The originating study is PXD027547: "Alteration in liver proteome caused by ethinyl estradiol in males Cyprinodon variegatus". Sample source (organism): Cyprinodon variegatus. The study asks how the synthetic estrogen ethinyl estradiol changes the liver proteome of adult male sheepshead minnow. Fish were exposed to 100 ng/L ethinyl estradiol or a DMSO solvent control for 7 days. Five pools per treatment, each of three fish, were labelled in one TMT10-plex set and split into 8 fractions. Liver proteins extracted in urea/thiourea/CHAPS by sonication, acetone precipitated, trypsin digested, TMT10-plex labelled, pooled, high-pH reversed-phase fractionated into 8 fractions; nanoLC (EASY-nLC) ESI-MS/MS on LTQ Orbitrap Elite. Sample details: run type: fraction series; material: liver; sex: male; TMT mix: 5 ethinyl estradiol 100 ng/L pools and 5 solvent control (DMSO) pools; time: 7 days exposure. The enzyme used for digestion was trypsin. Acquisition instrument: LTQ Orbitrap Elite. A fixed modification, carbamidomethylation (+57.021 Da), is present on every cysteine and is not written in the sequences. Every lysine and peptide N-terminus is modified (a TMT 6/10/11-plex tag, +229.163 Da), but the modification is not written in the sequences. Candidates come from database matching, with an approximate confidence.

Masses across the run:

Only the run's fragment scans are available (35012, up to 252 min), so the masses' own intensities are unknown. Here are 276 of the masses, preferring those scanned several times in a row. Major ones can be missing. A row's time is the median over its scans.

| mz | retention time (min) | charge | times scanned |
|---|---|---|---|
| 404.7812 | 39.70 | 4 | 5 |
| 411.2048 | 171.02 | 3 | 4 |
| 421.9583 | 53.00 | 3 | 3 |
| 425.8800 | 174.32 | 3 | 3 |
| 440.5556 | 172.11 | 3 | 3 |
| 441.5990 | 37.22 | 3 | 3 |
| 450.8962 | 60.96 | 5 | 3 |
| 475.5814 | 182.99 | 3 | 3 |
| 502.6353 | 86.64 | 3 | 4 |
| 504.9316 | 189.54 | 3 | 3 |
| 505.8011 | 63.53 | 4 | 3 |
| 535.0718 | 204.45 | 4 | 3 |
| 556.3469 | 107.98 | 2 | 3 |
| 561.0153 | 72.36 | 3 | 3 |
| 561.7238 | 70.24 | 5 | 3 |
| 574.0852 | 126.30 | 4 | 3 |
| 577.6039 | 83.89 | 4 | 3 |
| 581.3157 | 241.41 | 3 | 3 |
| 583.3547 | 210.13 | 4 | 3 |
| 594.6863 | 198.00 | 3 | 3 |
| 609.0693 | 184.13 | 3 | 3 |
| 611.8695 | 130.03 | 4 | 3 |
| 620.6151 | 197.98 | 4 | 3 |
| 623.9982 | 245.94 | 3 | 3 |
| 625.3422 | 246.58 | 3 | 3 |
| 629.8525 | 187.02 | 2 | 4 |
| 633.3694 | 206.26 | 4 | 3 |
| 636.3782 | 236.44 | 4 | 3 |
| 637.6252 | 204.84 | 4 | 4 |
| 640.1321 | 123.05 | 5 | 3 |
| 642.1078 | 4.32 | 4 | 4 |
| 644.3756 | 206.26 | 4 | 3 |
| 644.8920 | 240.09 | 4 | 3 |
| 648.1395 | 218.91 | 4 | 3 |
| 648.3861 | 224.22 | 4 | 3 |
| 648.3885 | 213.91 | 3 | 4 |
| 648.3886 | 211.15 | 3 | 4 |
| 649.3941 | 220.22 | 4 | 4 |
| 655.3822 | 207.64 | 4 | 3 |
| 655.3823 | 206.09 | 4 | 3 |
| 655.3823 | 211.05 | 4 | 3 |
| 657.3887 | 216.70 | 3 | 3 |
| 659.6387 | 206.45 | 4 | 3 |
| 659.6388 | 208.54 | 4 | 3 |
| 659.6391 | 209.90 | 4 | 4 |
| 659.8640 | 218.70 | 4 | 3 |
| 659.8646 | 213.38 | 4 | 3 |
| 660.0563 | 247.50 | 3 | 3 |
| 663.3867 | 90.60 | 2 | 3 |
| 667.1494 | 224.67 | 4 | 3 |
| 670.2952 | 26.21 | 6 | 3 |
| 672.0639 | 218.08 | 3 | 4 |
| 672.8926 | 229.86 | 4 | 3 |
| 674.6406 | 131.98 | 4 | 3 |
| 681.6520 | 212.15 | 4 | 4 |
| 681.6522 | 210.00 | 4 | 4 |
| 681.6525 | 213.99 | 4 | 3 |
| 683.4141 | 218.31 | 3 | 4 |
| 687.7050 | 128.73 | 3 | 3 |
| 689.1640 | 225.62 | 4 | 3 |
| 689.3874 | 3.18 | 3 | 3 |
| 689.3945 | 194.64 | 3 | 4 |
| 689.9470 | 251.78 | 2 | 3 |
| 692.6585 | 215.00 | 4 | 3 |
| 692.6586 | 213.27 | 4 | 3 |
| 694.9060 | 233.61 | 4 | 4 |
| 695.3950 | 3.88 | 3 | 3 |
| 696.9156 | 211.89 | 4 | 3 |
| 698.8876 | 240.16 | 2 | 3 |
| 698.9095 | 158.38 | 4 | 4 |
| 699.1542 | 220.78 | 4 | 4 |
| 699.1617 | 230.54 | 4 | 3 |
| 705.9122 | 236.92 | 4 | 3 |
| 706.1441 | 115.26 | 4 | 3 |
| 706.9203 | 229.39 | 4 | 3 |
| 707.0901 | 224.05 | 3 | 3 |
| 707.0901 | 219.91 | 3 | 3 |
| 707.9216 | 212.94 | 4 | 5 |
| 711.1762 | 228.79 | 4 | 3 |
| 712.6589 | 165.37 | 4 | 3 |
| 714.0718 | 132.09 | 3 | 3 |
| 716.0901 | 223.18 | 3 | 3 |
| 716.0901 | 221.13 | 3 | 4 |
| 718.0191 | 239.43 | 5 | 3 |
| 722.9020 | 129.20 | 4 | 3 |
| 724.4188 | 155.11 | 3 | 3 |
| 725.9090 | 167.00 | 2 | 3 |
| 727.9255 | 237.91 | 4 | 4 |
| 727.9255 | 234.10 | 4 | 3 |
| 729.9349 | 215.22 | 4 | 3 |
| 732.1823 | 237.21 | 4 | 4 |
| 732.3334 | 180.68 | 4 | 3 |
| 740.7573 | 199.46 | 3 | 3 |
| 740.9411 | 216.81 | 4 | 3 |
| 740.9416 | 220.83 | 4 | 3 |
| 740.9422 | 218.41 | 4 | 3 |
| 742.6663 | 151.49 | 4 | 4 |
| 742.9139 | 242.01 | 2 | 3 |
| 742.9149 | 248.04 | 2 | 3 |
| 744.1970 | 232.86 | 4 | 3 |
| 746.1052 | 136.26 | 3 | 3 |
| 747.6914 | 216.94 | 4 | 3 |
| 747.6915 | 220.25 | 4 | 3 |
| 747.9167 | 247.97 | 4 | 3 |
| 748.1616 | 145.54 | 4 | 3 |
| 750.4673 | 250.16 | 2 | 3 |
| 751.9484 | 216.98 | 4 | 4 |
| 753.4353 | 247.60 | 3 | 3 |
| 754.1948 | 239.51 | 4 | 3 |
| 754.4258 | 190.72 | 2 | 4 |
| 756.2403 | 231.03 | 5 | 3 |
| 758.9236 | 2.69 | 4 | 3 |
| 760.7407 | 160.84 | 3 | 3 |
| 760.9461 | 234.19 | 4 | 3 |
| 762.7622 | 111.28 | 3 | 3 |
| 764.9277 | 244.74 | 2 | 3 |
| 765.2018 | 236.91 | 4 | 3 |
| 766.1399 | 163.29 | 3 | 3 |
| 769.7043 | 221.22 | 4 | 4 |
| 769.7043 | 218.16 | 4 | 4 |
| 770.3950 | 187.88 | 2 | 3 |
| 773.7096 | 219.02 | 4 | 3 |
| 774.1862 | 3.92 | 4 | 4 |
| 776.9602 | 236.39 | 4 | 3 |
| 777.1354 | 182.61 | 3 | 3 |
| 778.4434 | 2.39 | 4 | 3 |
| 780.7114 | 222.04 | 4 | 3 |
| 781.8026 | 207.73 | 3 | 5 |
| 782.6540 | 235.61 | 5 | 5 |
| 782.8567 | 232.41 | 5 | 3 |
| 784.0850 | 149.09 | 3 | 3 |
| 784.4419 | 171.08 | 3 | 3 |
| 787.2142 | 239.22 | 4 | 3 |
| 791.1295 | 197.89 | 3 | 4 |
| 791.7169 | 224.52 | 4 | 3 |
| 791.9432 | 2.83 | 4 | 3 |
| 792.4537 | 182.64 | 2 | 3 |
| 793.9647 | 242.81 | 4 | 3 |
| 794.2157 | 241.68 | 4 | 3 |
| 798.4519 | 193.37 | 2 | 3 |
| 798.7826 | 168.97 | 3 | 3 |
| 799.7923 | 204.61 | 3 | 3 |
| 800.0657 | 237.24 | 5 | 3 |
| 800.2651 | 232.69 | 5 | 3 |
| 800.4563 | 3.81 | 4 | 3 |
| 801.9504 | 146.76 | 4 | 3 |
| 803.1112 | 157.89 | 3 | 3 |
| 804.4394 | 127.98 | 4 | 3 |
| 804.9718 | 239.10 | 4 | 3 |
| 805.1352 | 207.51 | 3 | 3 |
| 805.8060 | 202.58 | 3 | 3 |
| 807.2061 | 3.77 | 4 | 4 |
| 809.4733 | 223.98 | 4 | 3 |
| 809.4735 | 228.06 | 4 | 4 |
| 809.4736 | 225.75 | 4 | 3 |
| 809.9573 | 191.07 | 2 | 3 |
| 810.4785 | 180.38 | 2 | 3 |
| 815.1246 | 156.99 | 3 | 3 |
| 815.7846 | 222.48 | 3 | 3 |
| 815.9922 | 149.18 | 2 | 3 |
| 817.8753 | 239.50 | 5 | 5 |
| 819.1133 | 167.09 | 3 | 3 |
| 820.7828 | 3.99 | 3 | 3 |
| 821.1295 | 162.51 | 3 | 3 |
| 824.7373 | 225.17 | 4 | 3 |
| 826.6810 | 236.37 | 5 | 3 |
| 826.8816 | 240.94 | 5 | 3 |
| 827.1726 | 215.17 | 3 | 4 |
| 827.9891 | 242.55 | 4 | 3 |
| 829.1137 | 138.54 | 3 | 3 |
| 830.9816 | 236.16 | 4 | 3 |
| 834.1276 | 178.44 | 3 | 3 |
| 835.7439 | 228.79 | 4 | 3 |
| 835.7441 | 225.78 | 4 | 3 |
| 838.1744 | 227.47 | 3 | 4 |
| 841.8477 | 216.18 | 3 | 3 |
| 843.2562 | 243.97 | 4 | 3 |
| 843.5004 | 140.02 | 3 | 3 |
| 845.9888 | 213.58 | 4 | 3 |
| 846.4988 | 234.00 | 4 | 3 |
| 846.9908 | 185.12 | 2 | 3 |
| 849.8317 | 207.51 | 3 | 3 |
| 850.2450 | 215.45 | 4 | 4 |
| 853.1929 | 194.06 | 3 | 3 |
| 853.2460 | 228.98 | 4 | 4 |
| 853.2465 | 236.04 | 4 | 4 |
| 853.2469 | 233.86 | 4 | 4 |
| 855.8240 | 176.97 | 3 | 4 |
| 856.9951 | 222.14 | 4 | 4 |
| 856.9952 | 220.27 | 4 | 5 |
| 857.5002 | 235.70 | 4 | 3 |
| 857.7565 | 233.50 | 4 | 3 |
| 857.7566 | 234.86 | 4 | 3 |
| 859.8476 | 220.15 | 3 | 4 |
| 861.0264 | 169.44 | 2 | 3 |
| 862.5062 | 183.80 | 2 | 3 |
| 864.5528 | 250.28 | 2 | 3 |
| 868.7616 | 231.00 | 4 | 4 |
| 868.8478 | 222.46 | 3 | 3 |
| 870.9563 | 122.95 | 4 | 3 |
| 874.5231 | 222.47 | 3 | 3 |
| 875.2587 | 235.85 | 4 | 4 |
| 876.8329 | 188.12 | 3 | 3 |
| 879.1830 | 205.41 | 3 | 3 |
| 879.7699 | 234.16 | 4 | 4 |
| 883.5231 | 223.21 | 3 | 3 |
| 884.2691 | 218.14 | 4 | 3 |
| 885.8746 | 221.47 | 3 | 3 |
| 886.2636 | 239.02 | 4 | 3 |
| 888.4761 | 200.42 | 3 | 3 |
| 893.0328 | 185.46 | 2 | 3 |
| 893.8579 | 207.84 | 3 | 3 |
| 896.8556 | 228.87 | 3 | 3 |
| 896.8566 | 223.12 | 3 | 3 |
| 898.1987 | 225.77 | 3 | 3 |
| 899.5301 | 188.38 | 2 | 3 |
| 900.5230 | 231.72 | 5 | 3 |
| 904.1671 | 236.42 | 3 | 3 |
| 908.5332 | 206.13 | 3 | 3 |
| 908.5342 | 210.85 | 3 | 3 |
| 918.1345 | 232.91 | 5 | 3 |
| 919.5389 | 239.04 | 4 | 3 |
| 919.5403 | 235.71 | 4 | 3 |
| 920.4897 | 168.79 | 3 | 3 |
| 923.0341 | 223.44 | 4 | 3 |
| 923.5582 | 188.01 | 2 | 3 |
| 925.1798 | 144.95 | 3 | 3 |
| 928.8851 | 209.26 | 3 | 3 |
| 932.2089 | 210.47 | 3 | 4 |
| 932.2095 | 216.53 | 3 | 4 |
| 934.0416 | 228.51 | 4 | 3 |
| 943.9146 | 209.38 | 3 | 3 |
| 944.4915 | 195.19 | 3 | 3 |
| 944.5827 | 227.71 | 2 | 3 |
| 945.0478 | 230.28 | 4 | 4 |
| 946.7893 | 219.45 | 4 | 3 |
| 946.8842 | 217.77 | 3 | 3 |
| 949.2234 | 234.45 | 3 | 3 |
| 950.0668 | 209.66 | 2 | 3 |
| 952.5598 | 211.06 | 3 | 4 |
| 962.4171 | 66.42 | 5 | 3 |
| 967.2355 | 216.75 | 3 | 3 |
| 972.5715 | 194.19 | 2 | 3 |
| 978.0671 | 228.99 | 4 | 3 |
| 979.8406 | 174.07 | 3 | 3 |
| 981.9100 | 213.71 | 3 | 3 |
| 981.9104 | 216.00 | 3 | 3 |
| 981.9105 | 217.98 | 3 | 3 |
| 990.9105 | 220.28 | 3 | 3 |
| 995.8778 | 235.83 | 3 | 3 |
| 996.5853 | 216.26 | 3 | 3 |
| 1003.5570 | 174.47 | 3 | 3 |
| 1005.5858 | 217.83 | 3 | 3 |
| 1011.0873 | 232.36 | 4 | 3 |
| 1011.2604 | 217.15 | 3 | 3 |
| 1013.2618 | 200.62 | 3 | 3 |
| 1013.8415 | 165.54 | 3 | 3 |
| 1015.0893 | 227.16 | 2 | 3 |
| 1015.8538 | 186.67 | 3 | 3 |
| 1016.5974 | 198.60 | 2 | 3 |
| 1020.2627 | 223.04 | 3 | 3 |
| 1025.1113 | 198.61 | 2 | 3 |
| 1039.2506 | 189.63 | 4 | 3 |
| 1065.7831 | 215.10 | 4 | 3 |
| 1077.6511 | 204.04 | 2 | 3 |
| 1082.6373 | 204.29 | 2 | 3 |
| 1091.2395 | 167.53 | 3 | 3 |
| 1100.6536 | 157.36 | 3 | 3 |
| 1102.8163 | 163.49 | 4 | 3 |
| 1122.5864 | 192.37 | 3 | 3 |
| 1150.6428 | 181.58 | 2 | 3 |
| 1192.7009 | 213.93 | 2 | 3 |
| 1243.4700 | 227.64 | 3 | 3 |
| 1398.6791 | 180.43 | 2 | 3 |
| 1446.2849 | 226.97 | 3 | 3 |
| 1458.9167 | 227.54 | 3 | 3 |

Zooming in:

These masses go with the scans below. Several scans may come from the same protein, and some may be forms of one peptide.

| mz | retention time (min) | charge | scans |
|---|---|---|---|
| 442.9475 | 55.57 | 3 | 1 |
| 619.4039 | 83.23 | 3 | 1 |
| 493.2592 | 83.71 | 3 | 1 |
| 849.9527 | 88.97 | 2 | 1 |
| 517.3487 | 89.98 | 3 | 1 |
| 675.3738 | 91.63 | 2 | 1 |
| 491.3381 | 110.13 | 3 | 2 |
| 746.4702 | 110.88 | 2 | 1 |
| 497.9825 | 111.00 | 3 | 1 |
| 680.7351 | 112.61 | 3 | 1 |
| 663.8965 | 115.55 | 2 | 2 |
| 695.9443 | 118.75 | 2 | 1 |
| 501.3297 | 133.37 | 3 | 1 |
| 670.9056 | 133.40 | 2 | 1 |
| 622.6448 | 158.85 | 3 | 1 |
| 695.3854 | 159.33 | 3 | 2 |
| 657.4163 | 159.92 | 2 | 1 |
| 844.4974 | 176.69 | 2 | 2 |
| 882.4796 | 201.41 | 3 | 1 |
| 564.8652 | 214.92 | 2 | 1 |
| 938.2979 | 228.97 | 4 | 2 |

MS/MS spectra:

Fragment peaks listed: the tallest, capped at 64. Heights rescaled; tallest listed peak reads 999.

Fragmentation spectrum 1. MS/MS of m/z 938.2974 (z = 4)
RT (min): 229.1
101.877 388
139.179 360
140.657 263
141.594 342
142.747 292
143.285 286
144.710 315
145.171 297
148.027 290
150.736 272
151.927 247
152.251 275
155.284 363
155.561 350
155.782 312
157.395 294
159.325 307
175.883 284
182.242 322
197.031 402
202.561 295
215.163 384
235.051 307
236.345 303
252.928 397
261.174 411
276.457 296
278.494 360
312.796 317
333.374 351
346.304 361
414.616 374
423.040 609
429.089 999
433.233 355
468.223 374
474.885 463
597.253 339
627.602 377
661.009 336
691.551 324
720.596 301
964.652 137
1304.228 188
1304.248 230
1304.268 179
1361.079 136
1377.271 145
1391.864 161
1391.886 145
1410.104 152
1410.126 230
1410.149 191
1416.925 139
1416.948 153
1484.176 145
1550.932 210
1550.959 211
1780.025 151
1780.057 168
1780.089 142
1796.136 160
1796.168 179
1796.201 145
Explained peaks: none
Best hit: unknown

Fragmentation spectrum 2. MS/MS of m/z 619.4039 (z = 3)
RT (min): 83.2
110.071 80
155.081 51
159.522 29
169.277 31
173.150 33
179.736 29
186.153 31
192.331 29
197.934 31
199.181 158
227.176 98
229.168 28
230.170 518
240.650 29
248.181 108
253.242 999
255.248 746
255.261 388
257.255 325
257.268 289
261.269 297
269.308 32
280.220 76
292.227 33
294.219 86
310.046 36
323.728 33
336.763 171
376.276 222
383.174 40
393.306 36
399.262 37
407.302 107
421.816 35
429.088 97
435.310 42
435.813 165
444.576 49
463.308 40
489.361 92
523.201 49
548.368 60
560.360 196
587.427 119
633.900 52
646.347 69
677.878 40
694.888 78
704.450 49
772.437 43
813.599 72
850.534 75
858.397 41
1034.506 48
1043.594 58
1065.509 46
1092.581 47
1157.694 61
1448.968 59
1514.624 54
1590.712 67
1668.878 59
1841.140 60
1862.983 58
Explained peaks: 376.276: y1, 489.361: y2, 704.450: y4, 1043.594: y8, 587.427: b1, 294.219: b1^2, 813.599: b3, 407.302: b3^2, 435.813: b4^2, 548.368: b6^2, 633.900: b8^2, 230.170: intact tag
Best hit: KILGPQGNTIK
Confidence: 90%
Lower-ranked matches: nothing close
Protein: KH domain-containing, RNA-binding, signal transduction-associated protein 1 (A0A3Q2E992)

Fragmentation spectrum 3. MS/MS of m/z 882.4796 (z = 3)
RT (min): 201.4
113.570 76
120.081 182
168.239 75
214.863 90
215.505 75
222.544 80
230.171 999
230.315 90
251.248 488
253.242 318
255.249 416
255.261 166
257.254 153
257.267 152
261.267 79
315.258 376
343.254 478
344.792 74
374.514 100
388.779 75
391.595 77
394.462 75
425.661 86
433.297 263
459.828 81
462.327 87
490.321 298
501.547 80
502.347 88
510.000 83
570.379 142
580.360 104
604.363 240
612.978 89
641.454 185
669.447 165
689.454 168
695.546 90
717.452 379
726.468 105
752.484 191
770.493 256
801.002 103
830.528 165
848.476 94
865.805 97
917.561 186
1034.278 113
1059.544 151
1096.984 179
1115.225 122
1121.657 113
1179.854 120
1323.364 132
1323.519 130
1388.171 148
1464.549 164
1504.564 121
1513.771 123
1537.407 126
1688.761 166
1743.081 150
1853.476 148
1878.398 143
Explained peaks: 433.297: y2, 580.360: y3, 343.254: b1, 490.321: b2, 717.452: b5, 830.528: b6, 917.561: b7, 315.258: a1, 462.327: a2, 689.454: a5, 120.081: imm(F), 230.171: intact tag
Best hit: LFIGGLSFETNEDSLAAAFGK
Confidence: 90%
Lower-ranked matches: nothing close
Protein: Cold inducible RNA binding protein a (A0A3Q2DRW2)

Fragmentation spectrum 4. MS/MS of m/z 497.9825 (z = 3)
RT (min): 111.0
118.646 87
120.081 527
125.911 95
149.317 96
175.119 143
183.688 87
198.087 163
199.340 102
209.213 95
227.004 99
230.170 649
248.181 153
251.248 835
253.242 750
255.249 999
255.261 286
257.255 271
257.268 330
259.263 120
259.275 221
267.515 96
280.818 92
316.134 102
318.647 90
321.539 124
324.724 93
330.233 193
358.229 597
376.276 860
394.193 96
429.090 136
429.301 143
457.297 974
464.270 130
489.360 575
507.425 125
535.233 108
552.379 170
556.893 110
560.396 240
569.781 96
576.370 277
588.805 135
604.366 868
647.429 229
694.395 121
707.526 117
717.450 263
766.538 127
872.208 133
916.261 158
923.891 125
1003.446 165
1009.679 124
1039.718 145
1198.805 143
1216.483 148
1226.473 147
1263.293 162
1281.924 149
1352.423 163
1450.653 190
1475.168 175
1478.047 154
Explained peaks: 376.276: y1, 489.360: y2, 560.396: y3, 647.429: y4, 358.229: b1, 457.297: b2, 604.366: b3, 717.450: b4, 330.233: a1, 429.301: a2, 576.370: a3, 120.081: imm(F), 230.170: intact tag
Best hit: QVFIQSAIK
Confidence: 99%
Lower-ranked matches: nothing close
Protein: Acidic mammalian chitinase (A0A3Q2GB41)

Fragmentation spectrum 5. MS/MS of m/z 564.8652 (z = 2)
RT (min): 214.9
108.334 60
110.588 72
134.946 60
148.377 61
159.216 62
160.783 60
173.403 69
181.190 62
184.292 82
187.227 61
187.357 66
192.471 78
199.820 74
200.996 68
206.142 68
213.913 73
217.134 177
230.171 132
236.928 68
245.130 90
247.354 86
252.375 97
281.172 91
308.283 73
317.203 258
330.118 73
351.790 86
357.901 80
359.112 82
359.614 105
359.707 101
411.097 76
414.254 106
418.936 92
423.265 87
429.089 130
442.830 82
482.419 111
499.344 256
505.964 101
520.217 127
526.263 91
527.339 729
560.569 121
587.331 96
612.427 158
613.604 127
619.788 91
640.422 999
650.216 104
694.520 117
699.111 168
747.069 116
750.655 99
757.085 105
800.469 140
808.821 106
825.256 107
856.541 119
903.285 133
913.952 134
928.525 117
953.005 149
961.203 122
Explained peaks: 317.203: b1, 414.254: b2, 527.339: b3, 640.422: b4, 499.344: a3, 612.427: a4, 230.171: intact tag
Best hit: SPILPFIL
Confidence: 75%
Lower-ranked matches: something else, 25%
Protein: Very-long-chain enoyl-CoA reductase (A0A3Q2DYF0), if the peptide is right

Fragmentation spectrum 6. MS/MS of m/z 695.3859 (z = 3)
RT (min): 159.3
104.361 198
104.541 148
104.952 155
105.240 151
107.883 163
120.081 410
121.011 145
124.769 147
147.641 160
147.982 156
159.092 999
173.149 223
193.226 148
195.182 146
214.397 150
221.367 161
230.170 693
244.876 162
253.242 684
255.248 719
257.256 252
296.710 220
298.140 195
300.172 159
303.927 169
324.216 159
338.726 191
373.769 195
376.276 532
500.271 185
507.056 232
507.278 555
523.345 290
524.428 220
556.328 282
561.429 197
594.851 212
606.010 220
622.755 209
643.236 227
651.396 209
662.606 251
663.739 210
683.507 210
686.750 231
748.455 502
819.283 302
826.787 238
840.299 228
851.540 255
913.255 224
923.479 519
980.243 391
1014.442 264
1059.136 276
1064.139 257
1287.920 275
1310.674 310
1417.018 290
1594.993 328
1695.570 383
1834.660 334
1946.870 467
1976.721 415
Explained peaks: 376.276: y1, 523.345: y2, 651.396: y3, 748.455: y4, 507.278: b2, 923.479: b6, 120.081: imm(F), 159.092: imm(W), 230.170: intact tag
Best hit: NYPATFWLNPQFK
Confidence: 98%
Lower-ranked matches: nothing close
Protein: Calpain-1 catalytic subunit (A0A3Q2DRA6)

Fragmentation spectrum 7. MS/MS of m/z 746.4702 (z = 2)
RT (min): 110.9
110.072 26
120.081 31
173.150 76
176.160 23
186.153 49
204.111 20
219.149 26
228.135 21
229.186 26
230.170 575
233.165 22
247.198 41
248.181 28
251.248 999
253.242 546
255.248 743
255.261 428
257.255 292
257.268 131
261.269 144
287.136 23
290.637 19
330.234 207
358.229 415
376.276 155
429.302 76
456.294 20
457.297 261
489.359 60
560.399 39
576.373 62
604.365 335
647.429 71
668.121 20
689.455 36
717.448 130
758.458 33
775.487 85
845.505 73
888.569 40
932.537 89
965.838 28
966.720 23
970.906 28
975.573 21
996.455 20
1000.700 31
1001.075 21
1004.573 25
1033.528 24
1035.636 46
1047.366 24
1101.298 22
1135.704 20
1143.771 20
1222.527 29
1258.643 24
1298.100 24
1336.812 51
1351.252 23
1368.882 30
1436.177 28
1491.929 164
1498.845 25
The same neutral mass as scan 4, at another charge and at about the same time. Recurring here: scan 4's b1, b2, b3, b4, y1, y2, y3 and y4.
Explained peaks: 376.276: y1, 489.359: y2, 560.399: y3, 647.429: y4, 775.487: y5, 888.569: y6, 1035.636: y7, 358.229: b1, 457.297: b2, 604.365: b3, 717.448: b4, 845.505: b5, 932.537: b6, 758.458: y5-NH3, 330.234: a1, 429.302: a2, 576.373: a3, 689.455: a4, 1491.929: precursor, 287.136: internal QSA, 120.081: imm(F), 230.170: intact tag
Best hit: QVFIQSAIK
Confidence: 99%
Lower-ranked matches: nothing close
Protein: Acidic mammalian chitinase (A0A3Q2GB41)

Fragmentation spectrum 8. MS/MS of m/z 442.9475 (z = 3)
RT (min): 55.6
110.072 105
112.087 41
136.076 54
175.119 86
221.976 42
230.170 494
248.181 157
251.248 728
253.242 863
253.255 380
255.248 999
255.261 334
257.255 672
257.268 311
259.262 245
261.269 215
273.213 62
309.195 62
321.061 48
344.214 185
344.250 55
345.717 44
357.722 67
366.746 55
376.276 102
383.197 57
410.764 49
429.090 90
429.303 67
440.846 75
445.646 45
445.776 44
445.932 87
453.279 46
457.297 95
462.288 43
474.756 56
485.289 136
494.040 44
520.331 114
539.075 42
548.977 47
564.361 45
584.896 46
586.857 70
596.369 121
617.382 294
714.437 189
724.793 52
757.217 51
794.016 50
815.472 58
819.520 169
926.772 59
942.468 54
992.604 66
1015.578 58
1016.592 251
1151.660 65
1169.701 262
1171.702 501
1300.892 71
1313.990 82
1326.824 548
Explained peaks: 376.276: y1, 520.331: y3, 617.382: y4, 309.195: y4^2, 714.437: y5, 357.722: y5^2, 344.214: b1, 457.297: b2, 596.369: b3-NH3, 429.303: a2, 1326.824: precursor, 112.087: imm(R-NH3), 230.170: intact tag
Best hit: NLRPPGSK
Confidence: 90%
Lower-ranked matches: nothing close
Protein: Very-long-chain enoyl-CoA reductase (A0A3Q2DYF0)

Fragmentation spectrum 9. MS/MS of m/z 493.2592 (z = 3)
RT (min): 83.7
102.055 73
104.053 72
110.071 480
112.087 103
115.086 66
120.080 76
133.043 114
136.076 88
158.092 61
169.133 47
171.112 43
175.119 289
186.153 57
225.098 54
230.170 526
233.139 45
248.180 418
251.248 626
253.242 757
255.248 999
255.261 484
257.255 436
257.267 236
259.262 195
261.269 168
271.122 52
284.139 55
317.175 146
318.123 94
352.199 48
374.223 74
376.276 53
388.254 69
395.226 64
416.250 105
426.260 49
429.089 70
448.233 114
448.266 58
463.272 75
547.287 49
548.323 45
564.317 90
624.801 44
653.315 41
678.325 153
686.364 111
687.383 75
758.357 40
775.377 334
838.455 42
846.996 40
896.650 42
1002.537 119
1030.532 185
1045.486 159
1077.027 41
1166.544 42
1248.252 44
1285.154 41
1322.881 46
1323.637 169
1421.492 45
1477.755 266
Explained peaks: 175.119: y1, 448.233: y3, 678.325: y5, 775.377: y6, 416.250: b1, 547.287: b2, 352.199: b3^2, 1030.532: b6, 158.092: y1-NH3, 318.123: y2-NH3, 758.357: y6-NH3, 1045.486: y8-NH3, 686.364: b3-NH3, 388.254: a1, 1002.537: a6, 1477.755: precursor, 102.055: imm(E), 104.053: imm(M), 112.087: imm(R-NH3), 133.043: imm(C(cam)), 230.170: intact tag
Best hit: WMRPTELCR
Confidence: 99%
Lower-ranked matches: nothing close
Protein: Calpain-1 catalytic subunit (A0A3Q2DRA6)

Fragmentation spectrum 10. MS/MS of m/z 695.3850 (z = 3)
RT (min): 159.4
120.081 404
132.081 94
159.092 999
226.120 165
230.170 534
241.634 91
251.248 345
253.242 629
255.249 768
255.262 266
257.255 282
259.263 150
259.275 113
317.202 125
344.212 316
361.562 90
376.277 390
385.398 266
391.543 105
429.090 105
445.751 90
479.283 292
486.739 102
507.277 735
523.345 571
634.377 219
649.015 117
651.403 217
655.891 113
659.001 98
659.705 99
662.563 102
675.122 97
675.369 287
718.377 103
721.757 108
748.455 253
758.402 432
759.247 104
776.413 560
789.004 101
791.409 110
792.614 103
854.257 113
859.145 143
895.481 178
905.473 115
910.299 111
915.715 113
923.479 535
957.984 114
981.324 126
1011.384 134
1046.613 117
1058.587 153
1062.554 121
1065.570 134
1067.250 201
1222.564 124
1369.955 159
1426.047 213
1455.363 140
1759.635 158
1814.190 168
Same precursor as scan 6 and at about the same time. Recurring here: that scan's b2, b6, y1, y2, y3 and y4.
Explained peaks: 376.277: y1, 523.345: y2, 651.403: y3, 748.455: y4, 344.212: b1, 507.277: b2, 675.369: b4, 776.413: b5, 923.479: b6, 634.377: y3-NH3, 758.402: b5-H2O, 905.473: b6-H2O, 479.283: a2, 226.120: internal PQ, 120.081: imm(F), 159.092: imm(W), 230.170: intact tag
Best hit: NYPATFWLNPQFK
Confidence: 99%
Lower-ranked matches: nothing close
Protein: Calpain-1 catalytic subunit (A0A3Q2DRA6)

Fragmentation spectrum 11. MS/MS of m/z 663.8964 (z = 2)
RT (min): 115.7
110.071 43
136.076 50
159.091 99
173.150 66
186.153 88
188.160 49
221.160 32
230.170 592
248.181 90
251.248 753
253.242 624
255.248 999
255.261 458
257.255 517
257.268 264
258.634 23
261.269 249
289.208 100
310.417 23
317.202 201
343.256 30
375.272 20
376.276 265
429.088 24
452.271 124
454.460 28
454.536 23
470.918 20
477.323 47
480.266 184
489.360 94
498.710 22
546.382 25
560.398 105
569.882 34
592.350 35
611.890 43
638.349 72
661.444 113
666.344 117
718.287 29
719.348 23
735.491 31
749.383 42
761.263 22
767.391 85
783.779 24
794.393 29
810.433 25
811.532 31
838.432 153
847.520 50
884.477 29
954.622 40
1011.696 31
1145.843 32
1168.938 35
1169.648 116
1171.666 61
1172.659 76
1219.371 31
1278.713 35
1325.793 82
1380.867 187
Explained peaks: 376.276: y1, 489.360: y2, 560.398: y3, 661.444: y4, 847.520: y5, 317.202: b1, 480.266: b2, 666.344: b3, 767.391: b4, 838.432: b5, 749.383: b4-H2O, 289.208: a1, 452.271: a2, 638.349: a3, 810.433: a5, 136.076: imm(Y), 159.091: imm(W), 230.170: intact tag
Best hit: SYWTALK
Confidence: 99%
Lower-ranked matches: nothing close
Protein: Peroxisomal membrane protein 2 (A0A3Q2DR76)

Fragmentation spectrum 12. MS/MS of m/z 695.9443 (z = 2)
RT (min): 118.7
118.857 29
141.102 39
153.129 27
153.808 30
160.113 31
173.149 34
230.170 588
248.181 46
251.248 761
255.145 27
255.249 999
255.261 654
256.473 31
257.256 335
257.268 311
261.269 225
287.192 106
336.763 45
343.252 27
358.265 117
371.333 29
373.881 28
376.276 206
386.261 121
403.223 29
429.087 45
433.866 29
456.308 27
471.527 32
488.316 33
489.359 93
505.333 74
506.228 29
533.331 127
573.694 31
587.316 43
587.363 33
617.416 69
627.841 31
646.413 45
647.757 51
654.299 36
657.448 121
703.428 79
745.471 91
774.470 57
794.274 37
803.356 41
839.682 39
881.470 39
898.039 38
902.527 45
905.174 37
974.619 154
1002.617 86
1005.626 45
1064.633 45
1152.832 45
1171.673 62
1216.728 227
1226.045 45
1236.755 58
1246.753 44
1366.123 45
Explained peaks: 376.276: y1, 489.359: y2, 617.416: y3, 745.471: y5, 1005.626: y7, 287.192: b1, 386.261: b2, 533.331: b3, 646.413: b4, 703.428: b5, 774.470: b6, 902.527: b7, 358.265: a2, 505.333: a3, 230.170: intact tag
Best hit: GVFLGAQIK
Confidence: 99%
Lower-ranked matches: nothing close
Protein: L-2-hydroxyglutarate dehydrogenase, mitochondrial (A0A3Q2CI73)

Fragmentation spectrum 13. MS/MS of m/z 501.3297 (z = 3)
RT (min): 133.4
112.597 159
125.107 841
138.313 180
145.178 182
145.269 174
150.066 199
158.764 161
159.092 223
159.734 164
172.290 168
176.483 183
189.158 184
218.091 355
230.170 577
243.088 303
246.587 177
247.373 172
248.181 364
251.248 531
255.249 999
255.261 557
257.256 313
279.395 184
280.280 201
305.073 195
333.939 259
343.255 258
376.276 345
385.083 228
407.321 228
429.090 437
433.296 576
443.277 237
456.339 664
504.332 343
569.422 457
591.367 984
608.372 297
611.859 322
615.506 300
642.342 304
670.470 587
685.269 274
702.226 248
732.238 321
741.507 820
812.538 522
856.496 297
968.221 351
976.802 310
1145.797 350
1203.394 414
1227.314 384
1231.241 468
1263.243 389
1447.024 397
Explained peaks: 376.276: y1, 433.296: y2, 504.332: y3, 591.367: y4, 343.255: b1, 456.339: b2, 569.422: b3, 670.470: b4, 741.507: b5, 812.538: b6, 230.170: intact tag
Best hit: LLLTAAVSAGK
Confidence: 99%
Lower-ranked matches: nothing close
Protein: Acidic mammalian chitinase (A0A3Q2GB41)

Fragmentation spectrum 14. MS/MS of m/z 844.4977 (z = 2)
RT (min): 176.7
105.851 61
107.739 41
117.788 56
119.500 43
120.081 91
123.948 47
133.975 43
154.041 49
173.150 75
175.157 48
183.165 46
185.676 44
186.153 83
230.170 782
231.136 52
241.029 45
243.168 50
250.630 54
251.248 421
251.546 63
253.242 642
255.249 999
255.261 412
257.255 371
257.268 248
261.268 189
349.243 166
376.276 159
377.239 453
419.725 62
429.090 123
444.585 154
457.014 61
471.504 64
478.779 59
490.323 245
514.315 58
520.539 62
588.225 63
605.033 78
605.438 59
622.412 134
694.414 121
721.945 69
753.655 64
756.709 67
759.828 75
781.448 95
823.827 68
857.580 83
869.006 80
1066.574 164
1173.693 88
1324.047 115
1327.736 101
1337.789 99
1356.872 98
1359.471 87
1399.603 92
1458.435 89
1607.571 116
Explained peaks: 376.276: y1, 622.412: y3, 377.239: b1, 490.323: b2, 694.414: b4, 781.448: b5, 1066.574: b8, 349.243: a1, 120.081: imm(F), 230.170: intact tag
Best hit: FIFGSVADFVK
Confidence: 99%
Lower-ranked matches: nothing close
Protein: Solute carrier family 16 member 10 (A0A3Q2DLQ4)

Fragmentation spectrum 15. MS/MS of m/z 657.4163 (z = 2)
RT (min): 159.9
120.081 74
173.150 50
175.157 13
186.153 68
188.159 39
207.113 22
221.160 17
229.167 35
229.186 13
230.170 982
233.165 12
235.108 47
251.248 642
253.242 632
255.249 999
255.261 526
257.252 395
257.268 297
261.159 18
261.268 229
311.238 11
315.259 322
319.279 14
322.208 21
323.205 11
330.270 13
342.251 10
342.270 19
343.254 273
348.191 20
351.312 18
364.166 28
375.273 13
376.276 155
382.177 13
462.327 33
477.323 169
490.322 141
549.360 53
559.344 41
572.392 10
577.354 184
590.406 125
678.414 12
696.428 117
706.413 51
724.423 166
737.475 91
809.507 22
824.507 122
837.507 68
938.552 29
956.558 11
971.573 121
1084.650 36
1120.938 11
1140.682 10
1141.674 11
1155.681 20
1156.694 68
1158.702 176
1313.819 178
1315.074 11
Explained peaks: 376.276: y1, 477.323: y2, 590.406: y3, 737.475: y4, 824.507: y5, 971.573: y6, 343.254: b1, 490.322: b2, 577.354: b3, 724.423: b4, 837.507: b5, 938.552: b6, 572.392: y3-H2O, 559.344: b3-H2O, 706.413: b4-H2O, 315.259: a1, 462.327: a2, 549.360: a3, 696.428: a4, 809.507: a5, 1313.819: precursor, 348.191: internal SFL, 364.166: internal FSF-H2O, 382.177: internal FSF, 120.081: imm(F), 230.170: intact tag
Best hit: IFSFLTK
Confidence: 99%
Lower-ranked matches: nothing close
Protein: D-dopachrome decarboxylase (A0A3Q2CSB7)

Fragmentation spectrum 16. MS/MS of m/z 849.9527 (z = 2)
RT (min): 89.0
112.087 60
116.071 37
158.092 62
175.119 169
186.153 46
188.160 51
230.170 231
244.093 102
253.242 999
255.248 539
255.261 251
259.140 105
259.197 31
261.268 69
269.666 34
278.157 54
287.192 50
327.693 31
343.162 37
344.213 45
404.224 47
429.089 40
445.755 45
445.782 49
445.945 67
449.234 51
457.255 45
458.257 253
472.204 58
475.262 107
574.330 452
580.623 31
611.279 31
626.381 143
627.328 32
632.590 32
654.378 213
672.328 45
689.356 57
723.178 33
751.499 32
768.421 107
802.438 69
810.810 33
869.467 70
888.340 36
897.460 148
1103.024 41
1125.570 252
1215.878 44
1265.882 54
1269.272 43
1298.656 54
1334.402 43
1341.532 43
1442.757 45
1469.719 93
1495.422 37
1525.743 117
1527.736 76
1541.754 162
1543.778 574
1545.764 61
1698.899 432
Explained peaks: 175.119: y1, 404.224: y4, 475.262: y5, 574.330: y6, 689.356: y7, 802.438: y8, 1298.656: y13, 287.192: b1, 344.213: b2, 458.257: b4, 654.378: b6, 768.421: b7, 897.460: b8, 1125.570: b10, 158.092: y1-NH3, 259.140: y2-NH3, 457.255: y5-H2O, 672.328: y7-NH3, 259.197: a1, 626.381: a6, 869.467: a8, 1698.899: precursor, 343.162: internal VNE, 472.204: internal NEID, 112.087: imm(R-NH3), 230.170: intact tag
Best hit: GGGGPVNEIDVAGATR
Confidence: 99%
Lower-ranked matches: nothing close
Protein: Peroxisomal membrane protein 2 (A0A3Q2DR76)

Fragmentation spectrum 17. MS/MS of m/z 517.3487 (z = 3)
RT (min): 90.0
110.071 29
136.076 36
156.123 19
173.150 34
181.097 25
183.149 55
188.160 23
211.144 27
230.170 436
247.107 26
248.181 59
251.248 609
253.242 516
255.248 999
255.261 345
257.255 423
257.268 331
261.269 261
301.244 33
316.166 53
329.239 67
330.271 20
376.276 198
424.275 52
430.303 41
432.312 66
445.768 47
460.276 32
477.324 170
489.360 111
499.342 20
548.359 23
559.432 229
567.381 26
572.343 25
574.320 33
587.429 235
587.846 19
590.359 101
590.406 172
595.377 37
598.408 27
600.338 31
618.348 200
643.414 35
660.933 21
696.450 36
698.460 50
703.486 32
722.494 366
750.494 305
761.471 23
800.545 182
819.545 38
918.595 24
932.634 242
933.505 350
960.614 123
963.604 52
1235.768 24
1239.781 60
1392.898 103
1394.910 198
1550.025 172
Explained peaks: 376.276: y1, 477.324: y2, 590.406: y3, 703.486: y4, 800.545: y5, 963.604: y6, 587.429: b1, 750.494: b2, 424.275: b3^2, 559.432: a1, 722.494: a2, 819.545: a3, 1550.025: precursor, 136.076: imm(Y), 230.170: intact tag
Best hit: KYPILTK
Confidence: 99%
Lower-ranked matches: nothing close
Protein: Peroxisomal membrane protein 2 (A0A3Q2DR76)

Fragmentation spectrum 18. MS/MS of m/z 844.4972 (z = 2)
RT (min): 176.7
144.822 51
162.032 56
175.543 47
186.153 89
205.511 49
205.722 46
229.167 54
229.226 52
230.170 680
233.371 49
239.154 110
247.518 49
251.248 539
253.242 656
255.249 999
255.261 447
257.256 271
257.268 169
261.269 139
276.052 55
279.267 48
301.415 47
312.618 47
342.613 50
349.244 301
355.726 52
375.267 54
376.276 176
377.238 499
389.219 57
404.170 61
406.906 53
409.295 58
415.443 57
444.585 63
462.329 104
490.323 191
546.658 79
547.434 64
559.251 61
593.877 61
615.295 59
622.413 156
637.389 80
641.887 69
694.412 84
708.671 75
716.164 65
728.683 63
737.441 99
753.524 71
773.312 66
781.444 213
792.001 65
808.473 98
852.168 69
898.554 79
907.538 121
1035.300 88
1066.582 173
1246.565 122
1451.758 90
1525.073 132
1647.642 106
The same precursor as scan 14 and at about the same time. Recurring here: scan 14's b1, b2, b4, b5, b8, y1 and y3.
Explained peaks: 376.276: y1, 622.413: y3, 737.441: y4, 808.473: y5, 907.538: y6, 377.238: b1, 490.323: b2, 637.389: b3, 694.412: b4, 781.444: b5, 1066.582: b8, 349.244: a1, 462.329: a2, 230.170: intact tag
Best hit: FIFGSVADFVK
Confidence: 99%
Lower-ranked matches: nothing close
Protein: Solute carrier family 16 member 10 (A0A3Q2DLQ4)

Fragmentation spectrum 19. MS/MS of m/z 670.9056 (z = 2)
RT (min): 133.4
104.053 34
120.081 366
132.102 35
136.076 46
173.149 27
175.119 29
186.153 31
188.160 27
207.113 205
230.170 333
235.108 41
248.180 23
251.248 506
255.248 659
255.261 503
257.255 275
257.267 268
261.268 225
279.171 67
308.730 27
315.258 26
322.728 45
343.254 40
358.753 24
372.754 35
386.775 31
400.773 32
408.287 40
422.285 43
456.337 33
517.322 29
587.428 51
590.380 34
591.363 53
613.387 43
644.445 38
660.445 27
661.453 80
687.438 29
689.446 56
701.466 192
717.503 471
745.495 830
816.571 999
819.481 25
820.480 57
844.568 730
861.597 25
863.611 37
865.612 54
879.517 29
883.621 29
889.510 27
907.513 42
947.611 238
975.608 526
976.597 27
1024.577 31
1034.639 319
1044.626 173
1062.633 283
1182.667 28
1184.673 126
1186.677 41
Explained peaks: 132.102: y1, 279.171: y2, 587.428: b1, 644.445: b2, 745.495: b3, 844.568: b4, 975.608: b5, 1062.633: b6, 1044.626: b6-H2O, 717.503: a3, 816.571: a4, 947.611: a5, 1034.639: a6, 104.053: imm(M), 120.081: imm(F), 230.170: intact tag
Best hit: KGTVMSFL
Confidence: 99%
Lower-ranked matches: nothing close
Protein: D-dopachrome decarboxylase (A0A3Q2CSB7)

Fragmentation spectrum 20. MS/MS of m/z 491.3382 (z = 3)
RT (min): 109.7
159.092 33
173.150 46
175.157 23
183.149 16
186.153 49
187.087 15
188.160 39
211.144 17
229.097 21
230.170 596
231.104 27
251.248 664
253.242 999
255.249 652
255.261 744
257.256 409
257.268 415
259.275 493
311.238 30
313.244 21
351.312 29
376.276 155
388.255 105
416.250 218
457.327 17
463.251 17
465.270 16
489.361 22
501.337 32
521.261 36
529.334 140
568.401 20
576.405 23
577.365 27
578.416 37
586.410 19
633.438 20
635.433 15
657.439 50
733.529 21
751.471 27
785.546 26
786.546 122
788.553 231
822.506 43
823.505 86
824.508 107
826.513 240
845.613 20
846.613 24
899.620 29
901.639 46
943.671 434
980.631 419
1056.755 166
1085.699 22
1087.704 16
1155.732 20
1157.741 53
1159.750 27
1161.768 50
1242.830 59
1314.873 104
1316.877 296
Explained peaks: none
Best hit: no reliable match

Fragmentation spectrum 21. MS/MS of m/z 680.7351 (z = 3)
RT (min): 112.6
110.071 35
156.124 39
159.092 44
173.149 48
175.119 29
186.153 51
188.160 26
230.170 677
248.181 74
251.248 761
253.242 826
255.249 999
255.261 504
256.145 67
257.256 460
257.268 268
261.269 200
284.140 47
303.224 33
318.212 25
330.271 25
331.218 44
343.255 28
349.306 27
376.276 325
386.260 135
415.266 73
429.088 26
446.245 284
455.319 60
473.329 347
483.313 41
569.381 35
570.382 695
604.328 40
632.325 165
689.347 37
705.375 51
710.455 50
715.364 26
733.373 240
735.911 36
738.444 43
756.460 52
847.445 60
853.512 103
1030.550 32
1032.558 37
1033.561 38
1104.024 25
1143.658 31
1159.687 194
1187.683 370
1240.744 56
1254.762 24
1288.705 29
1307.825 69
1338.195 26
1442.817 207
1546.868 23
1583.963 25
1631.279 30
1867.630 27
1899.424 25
Explained peaks: 376.276: y1, 473.329: y2, 570.382: y3, 756.460: y4, 853.512: y5, 1307.825: y7, 331.218: b1, 446.245: b2, 632.325: b3, 733.373: b4, 1187.683: b6, 735.911: b8^2, 455.319: y2-H2O, 715.364: b4-H2O, 303.224: a1, 604.328: a3, 705.375: a4, 1159.687: a6, 159.092: imm(W), 230.170: intact tag
Best hit: TDWTPKPWPPK
Confidence: 99%
Lower-ranked matches: nothing close
Protein: Mitochondria localized glutamic acid rich protein (A0A3Q2DM01)

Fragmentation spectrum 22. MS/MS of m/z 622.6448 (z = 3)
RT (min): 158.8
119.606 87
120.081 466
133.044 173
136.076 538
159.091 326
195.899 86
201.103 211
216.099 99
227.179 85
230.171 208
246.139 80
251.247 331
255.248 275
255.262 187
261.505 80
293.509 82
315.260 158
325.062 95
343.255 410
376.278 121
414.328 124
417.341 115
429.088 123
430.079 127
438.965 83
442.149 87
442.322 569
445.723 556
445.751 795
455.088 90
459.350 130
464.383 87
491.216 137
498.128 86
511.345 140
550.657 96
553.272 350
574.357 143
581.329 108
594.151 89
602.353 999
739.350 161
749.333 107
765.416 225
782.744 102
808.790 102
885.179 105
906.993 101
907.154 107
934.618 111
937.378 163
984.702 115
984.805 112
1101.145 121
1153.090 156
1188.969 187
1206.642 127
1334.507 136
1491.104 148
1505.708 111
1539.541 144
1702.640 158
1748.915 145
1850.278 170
Explained peaks: 553.272: y4, 739.350: y5, 343.255: b1, 442.322: b2, 602.353: b3, 765.416: b4, 315.260: a1, 414.328: a2, 574.357: a3, 120.081: imm(F), 133.044: imm(C(cam)), 136.076: imm(Y), 159.091: imm(W), 230.171: intact tag
Best hit: LVCYFTNWSQYR
Confidence: 70%
Lower-ranked matches: something else, 30%
Protein: Acidic mammalian chitinase (A0A3Q2GB41), if the peptide is right

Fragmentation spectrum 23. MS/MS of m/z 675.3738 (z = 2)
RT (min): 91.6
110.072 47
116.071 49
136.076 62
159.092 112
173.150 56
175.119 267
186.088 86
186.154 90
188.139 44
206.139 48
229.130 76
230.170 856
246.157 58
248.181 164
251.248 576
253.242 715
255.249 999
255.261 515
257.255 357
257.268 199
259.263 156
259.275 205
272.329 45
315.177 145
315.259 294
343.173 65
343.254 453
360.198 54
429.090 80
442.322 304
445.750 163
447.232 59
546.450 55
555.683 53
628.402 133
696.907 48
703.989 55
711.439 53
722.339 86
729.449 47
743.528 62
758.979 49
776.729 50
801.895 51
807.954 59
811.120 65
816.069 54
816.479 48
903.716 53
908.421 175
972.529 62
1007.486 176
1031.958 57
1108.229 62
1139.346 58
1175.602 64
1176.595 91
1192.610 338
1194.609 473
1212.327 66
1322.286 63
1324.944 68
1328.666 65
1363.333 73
Explained peaks: 175.119: y1, 246.157: y2, 360.198: y3, 447.232: y4, 722.339: y7, 908.421: y8, 1007.486: y9, 343.254: b1, 442.322: b2, 628.402: b3, 729.449: b4, 816.479: b5, 229.130: y2-NH3, 343.173: y3-NH3, 711.439: b4-H2O, 972.529: b7-H2O, 315.259: a1, 159.092: imm(W), 230.170: intact tag
Best hit: LVWTSSSNAR
Confidence: 99%
Lower-ranked matches: nothing close
Protein: 3-keto-steroid reductase/17-beta-hydroxysteroid dehydrogenase 7 (HSD17B7, A0A3Q2GEM3)

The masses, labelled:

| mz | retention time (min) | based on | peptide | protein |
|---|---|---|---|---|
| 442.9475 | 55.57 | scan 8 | NLRPPGSK | Very-long-chain enoyl-CoA reductase (A0A3Q2DYF0) |
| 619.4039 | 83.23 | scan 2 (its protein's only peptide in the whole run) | KILGPQGNTIK | KH domain-containing, RNA-binding, signal transduction-associated protein 1 (A0A3Q2E992) (rests on one peptide) |
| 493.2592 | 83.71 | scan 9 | WMRPTELCR | Calpain-1 catalytic subunit (A0A3Q2DRA6) |
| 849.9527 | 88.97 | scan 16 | GGGGPVNEIDVAGATR | Peroxisomal membrane protein 2 (A0A3Q2DR76) |
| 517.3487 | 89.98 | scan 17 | KYPILTK | Peroxisomal membrane protein 2 (A0A3Q2DR76) |
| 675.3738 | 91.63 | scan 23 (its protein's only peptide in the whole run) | LVWTSSSNAR | HSD17B7 (rests on one peptide) |
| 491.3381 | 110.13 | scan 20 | unknown | - |
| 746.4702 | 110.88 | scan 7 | QVFIQSAIK | Acidic mammalian chitinase (A0A3Q2GB41) |
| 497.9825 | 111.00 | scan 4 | QVFIQSAIK | Acidic mammalian chitinase (A0A3Q2GB41) |
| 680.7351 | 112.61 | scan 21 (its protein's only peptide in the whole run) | TDWTPKPWPPK | Mitochondria localized glutamic acid rich protein (A0A3Q2DM01) (rests on one peptide) |
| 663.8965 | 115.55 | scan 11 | SYWTALK | Peroxisomal membrane protein 2 (A0A3Q2DR76) |
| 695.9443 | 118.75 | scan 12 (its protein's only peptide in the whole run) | GVFLGAQIK | L-2-hydroxyglutarate dehydrogenase, mitochondrial (A0A3Q2CI73) (rests on one peptide) |
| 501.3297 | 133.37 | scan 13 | LLLTAAVSAGK | Acidic mammalian chitinase (A0A3Q2GB41) |
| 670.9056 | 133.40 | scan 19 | KGTVMSFL | D-dopachrome decarboxylase (A0A3Q2CSB7) |
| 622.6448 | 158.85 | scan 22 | LVCYFTNWSQYR (uncertain) | Acidic mammalian chitinase (A0A3Q2GB41), if the peptide is right |
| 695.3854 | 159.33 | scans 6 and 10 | NYPATFWLNPQFK | Calpain-1 catalytic subunit (A0A3Q2DRA6) |
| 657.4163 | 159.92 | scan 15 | IFSFLTK | D-dopachrome decarboxylase (A0A3Q2CSB7) |
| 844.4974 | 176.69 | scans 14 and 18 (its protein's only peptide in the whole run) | FIFGSVADFVK | Solute carrier family 16 member 10 (A0A3Q2DLQ4) (rests on one peptide) |
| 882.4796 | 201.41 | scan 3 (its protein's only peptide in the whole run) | LFIGGLSFETNEDSLAAAFGK | Cold inducible RNA binding protein a (A0A3Q2DRW2) (rests on one peptide) |
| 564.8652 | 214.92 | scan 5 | SPILPFIL (uncertain) | Very-long-chain enoyl-CoA reductase (A0A3Q2DYF0), if the peptide is right |
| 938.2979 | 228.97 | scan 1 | unknown | - |

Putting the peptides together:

- Scans 4, 7 and 13: 2 peptides of Acidic mammalian chitinase (A0A3Q2GB41). These scans cover residues 118-126 and 179-189 of its 475 residues. Scan 22 may belong here too.
- Scans 6, 9 and 10: 2 peptides of Calpain-1 catalytic subunit (A0A3Q2DRA6). These scans cover residues 82-90 and 383-395 of its 706 residues.
- Scans 11, 16 and 17: 3 peptides of Peroxisomal membrane protein 2 (A0A3Q2DR76). These scans cover residues 29-35, 61-76 and 149-155 of its 197 residues.
- Scans 15 and 19: 2 peptides of D-dopachrome decarboxylase (A0A3Q2CSB7). These scans cover residues 81-87 and 111-118 of its 118 residues.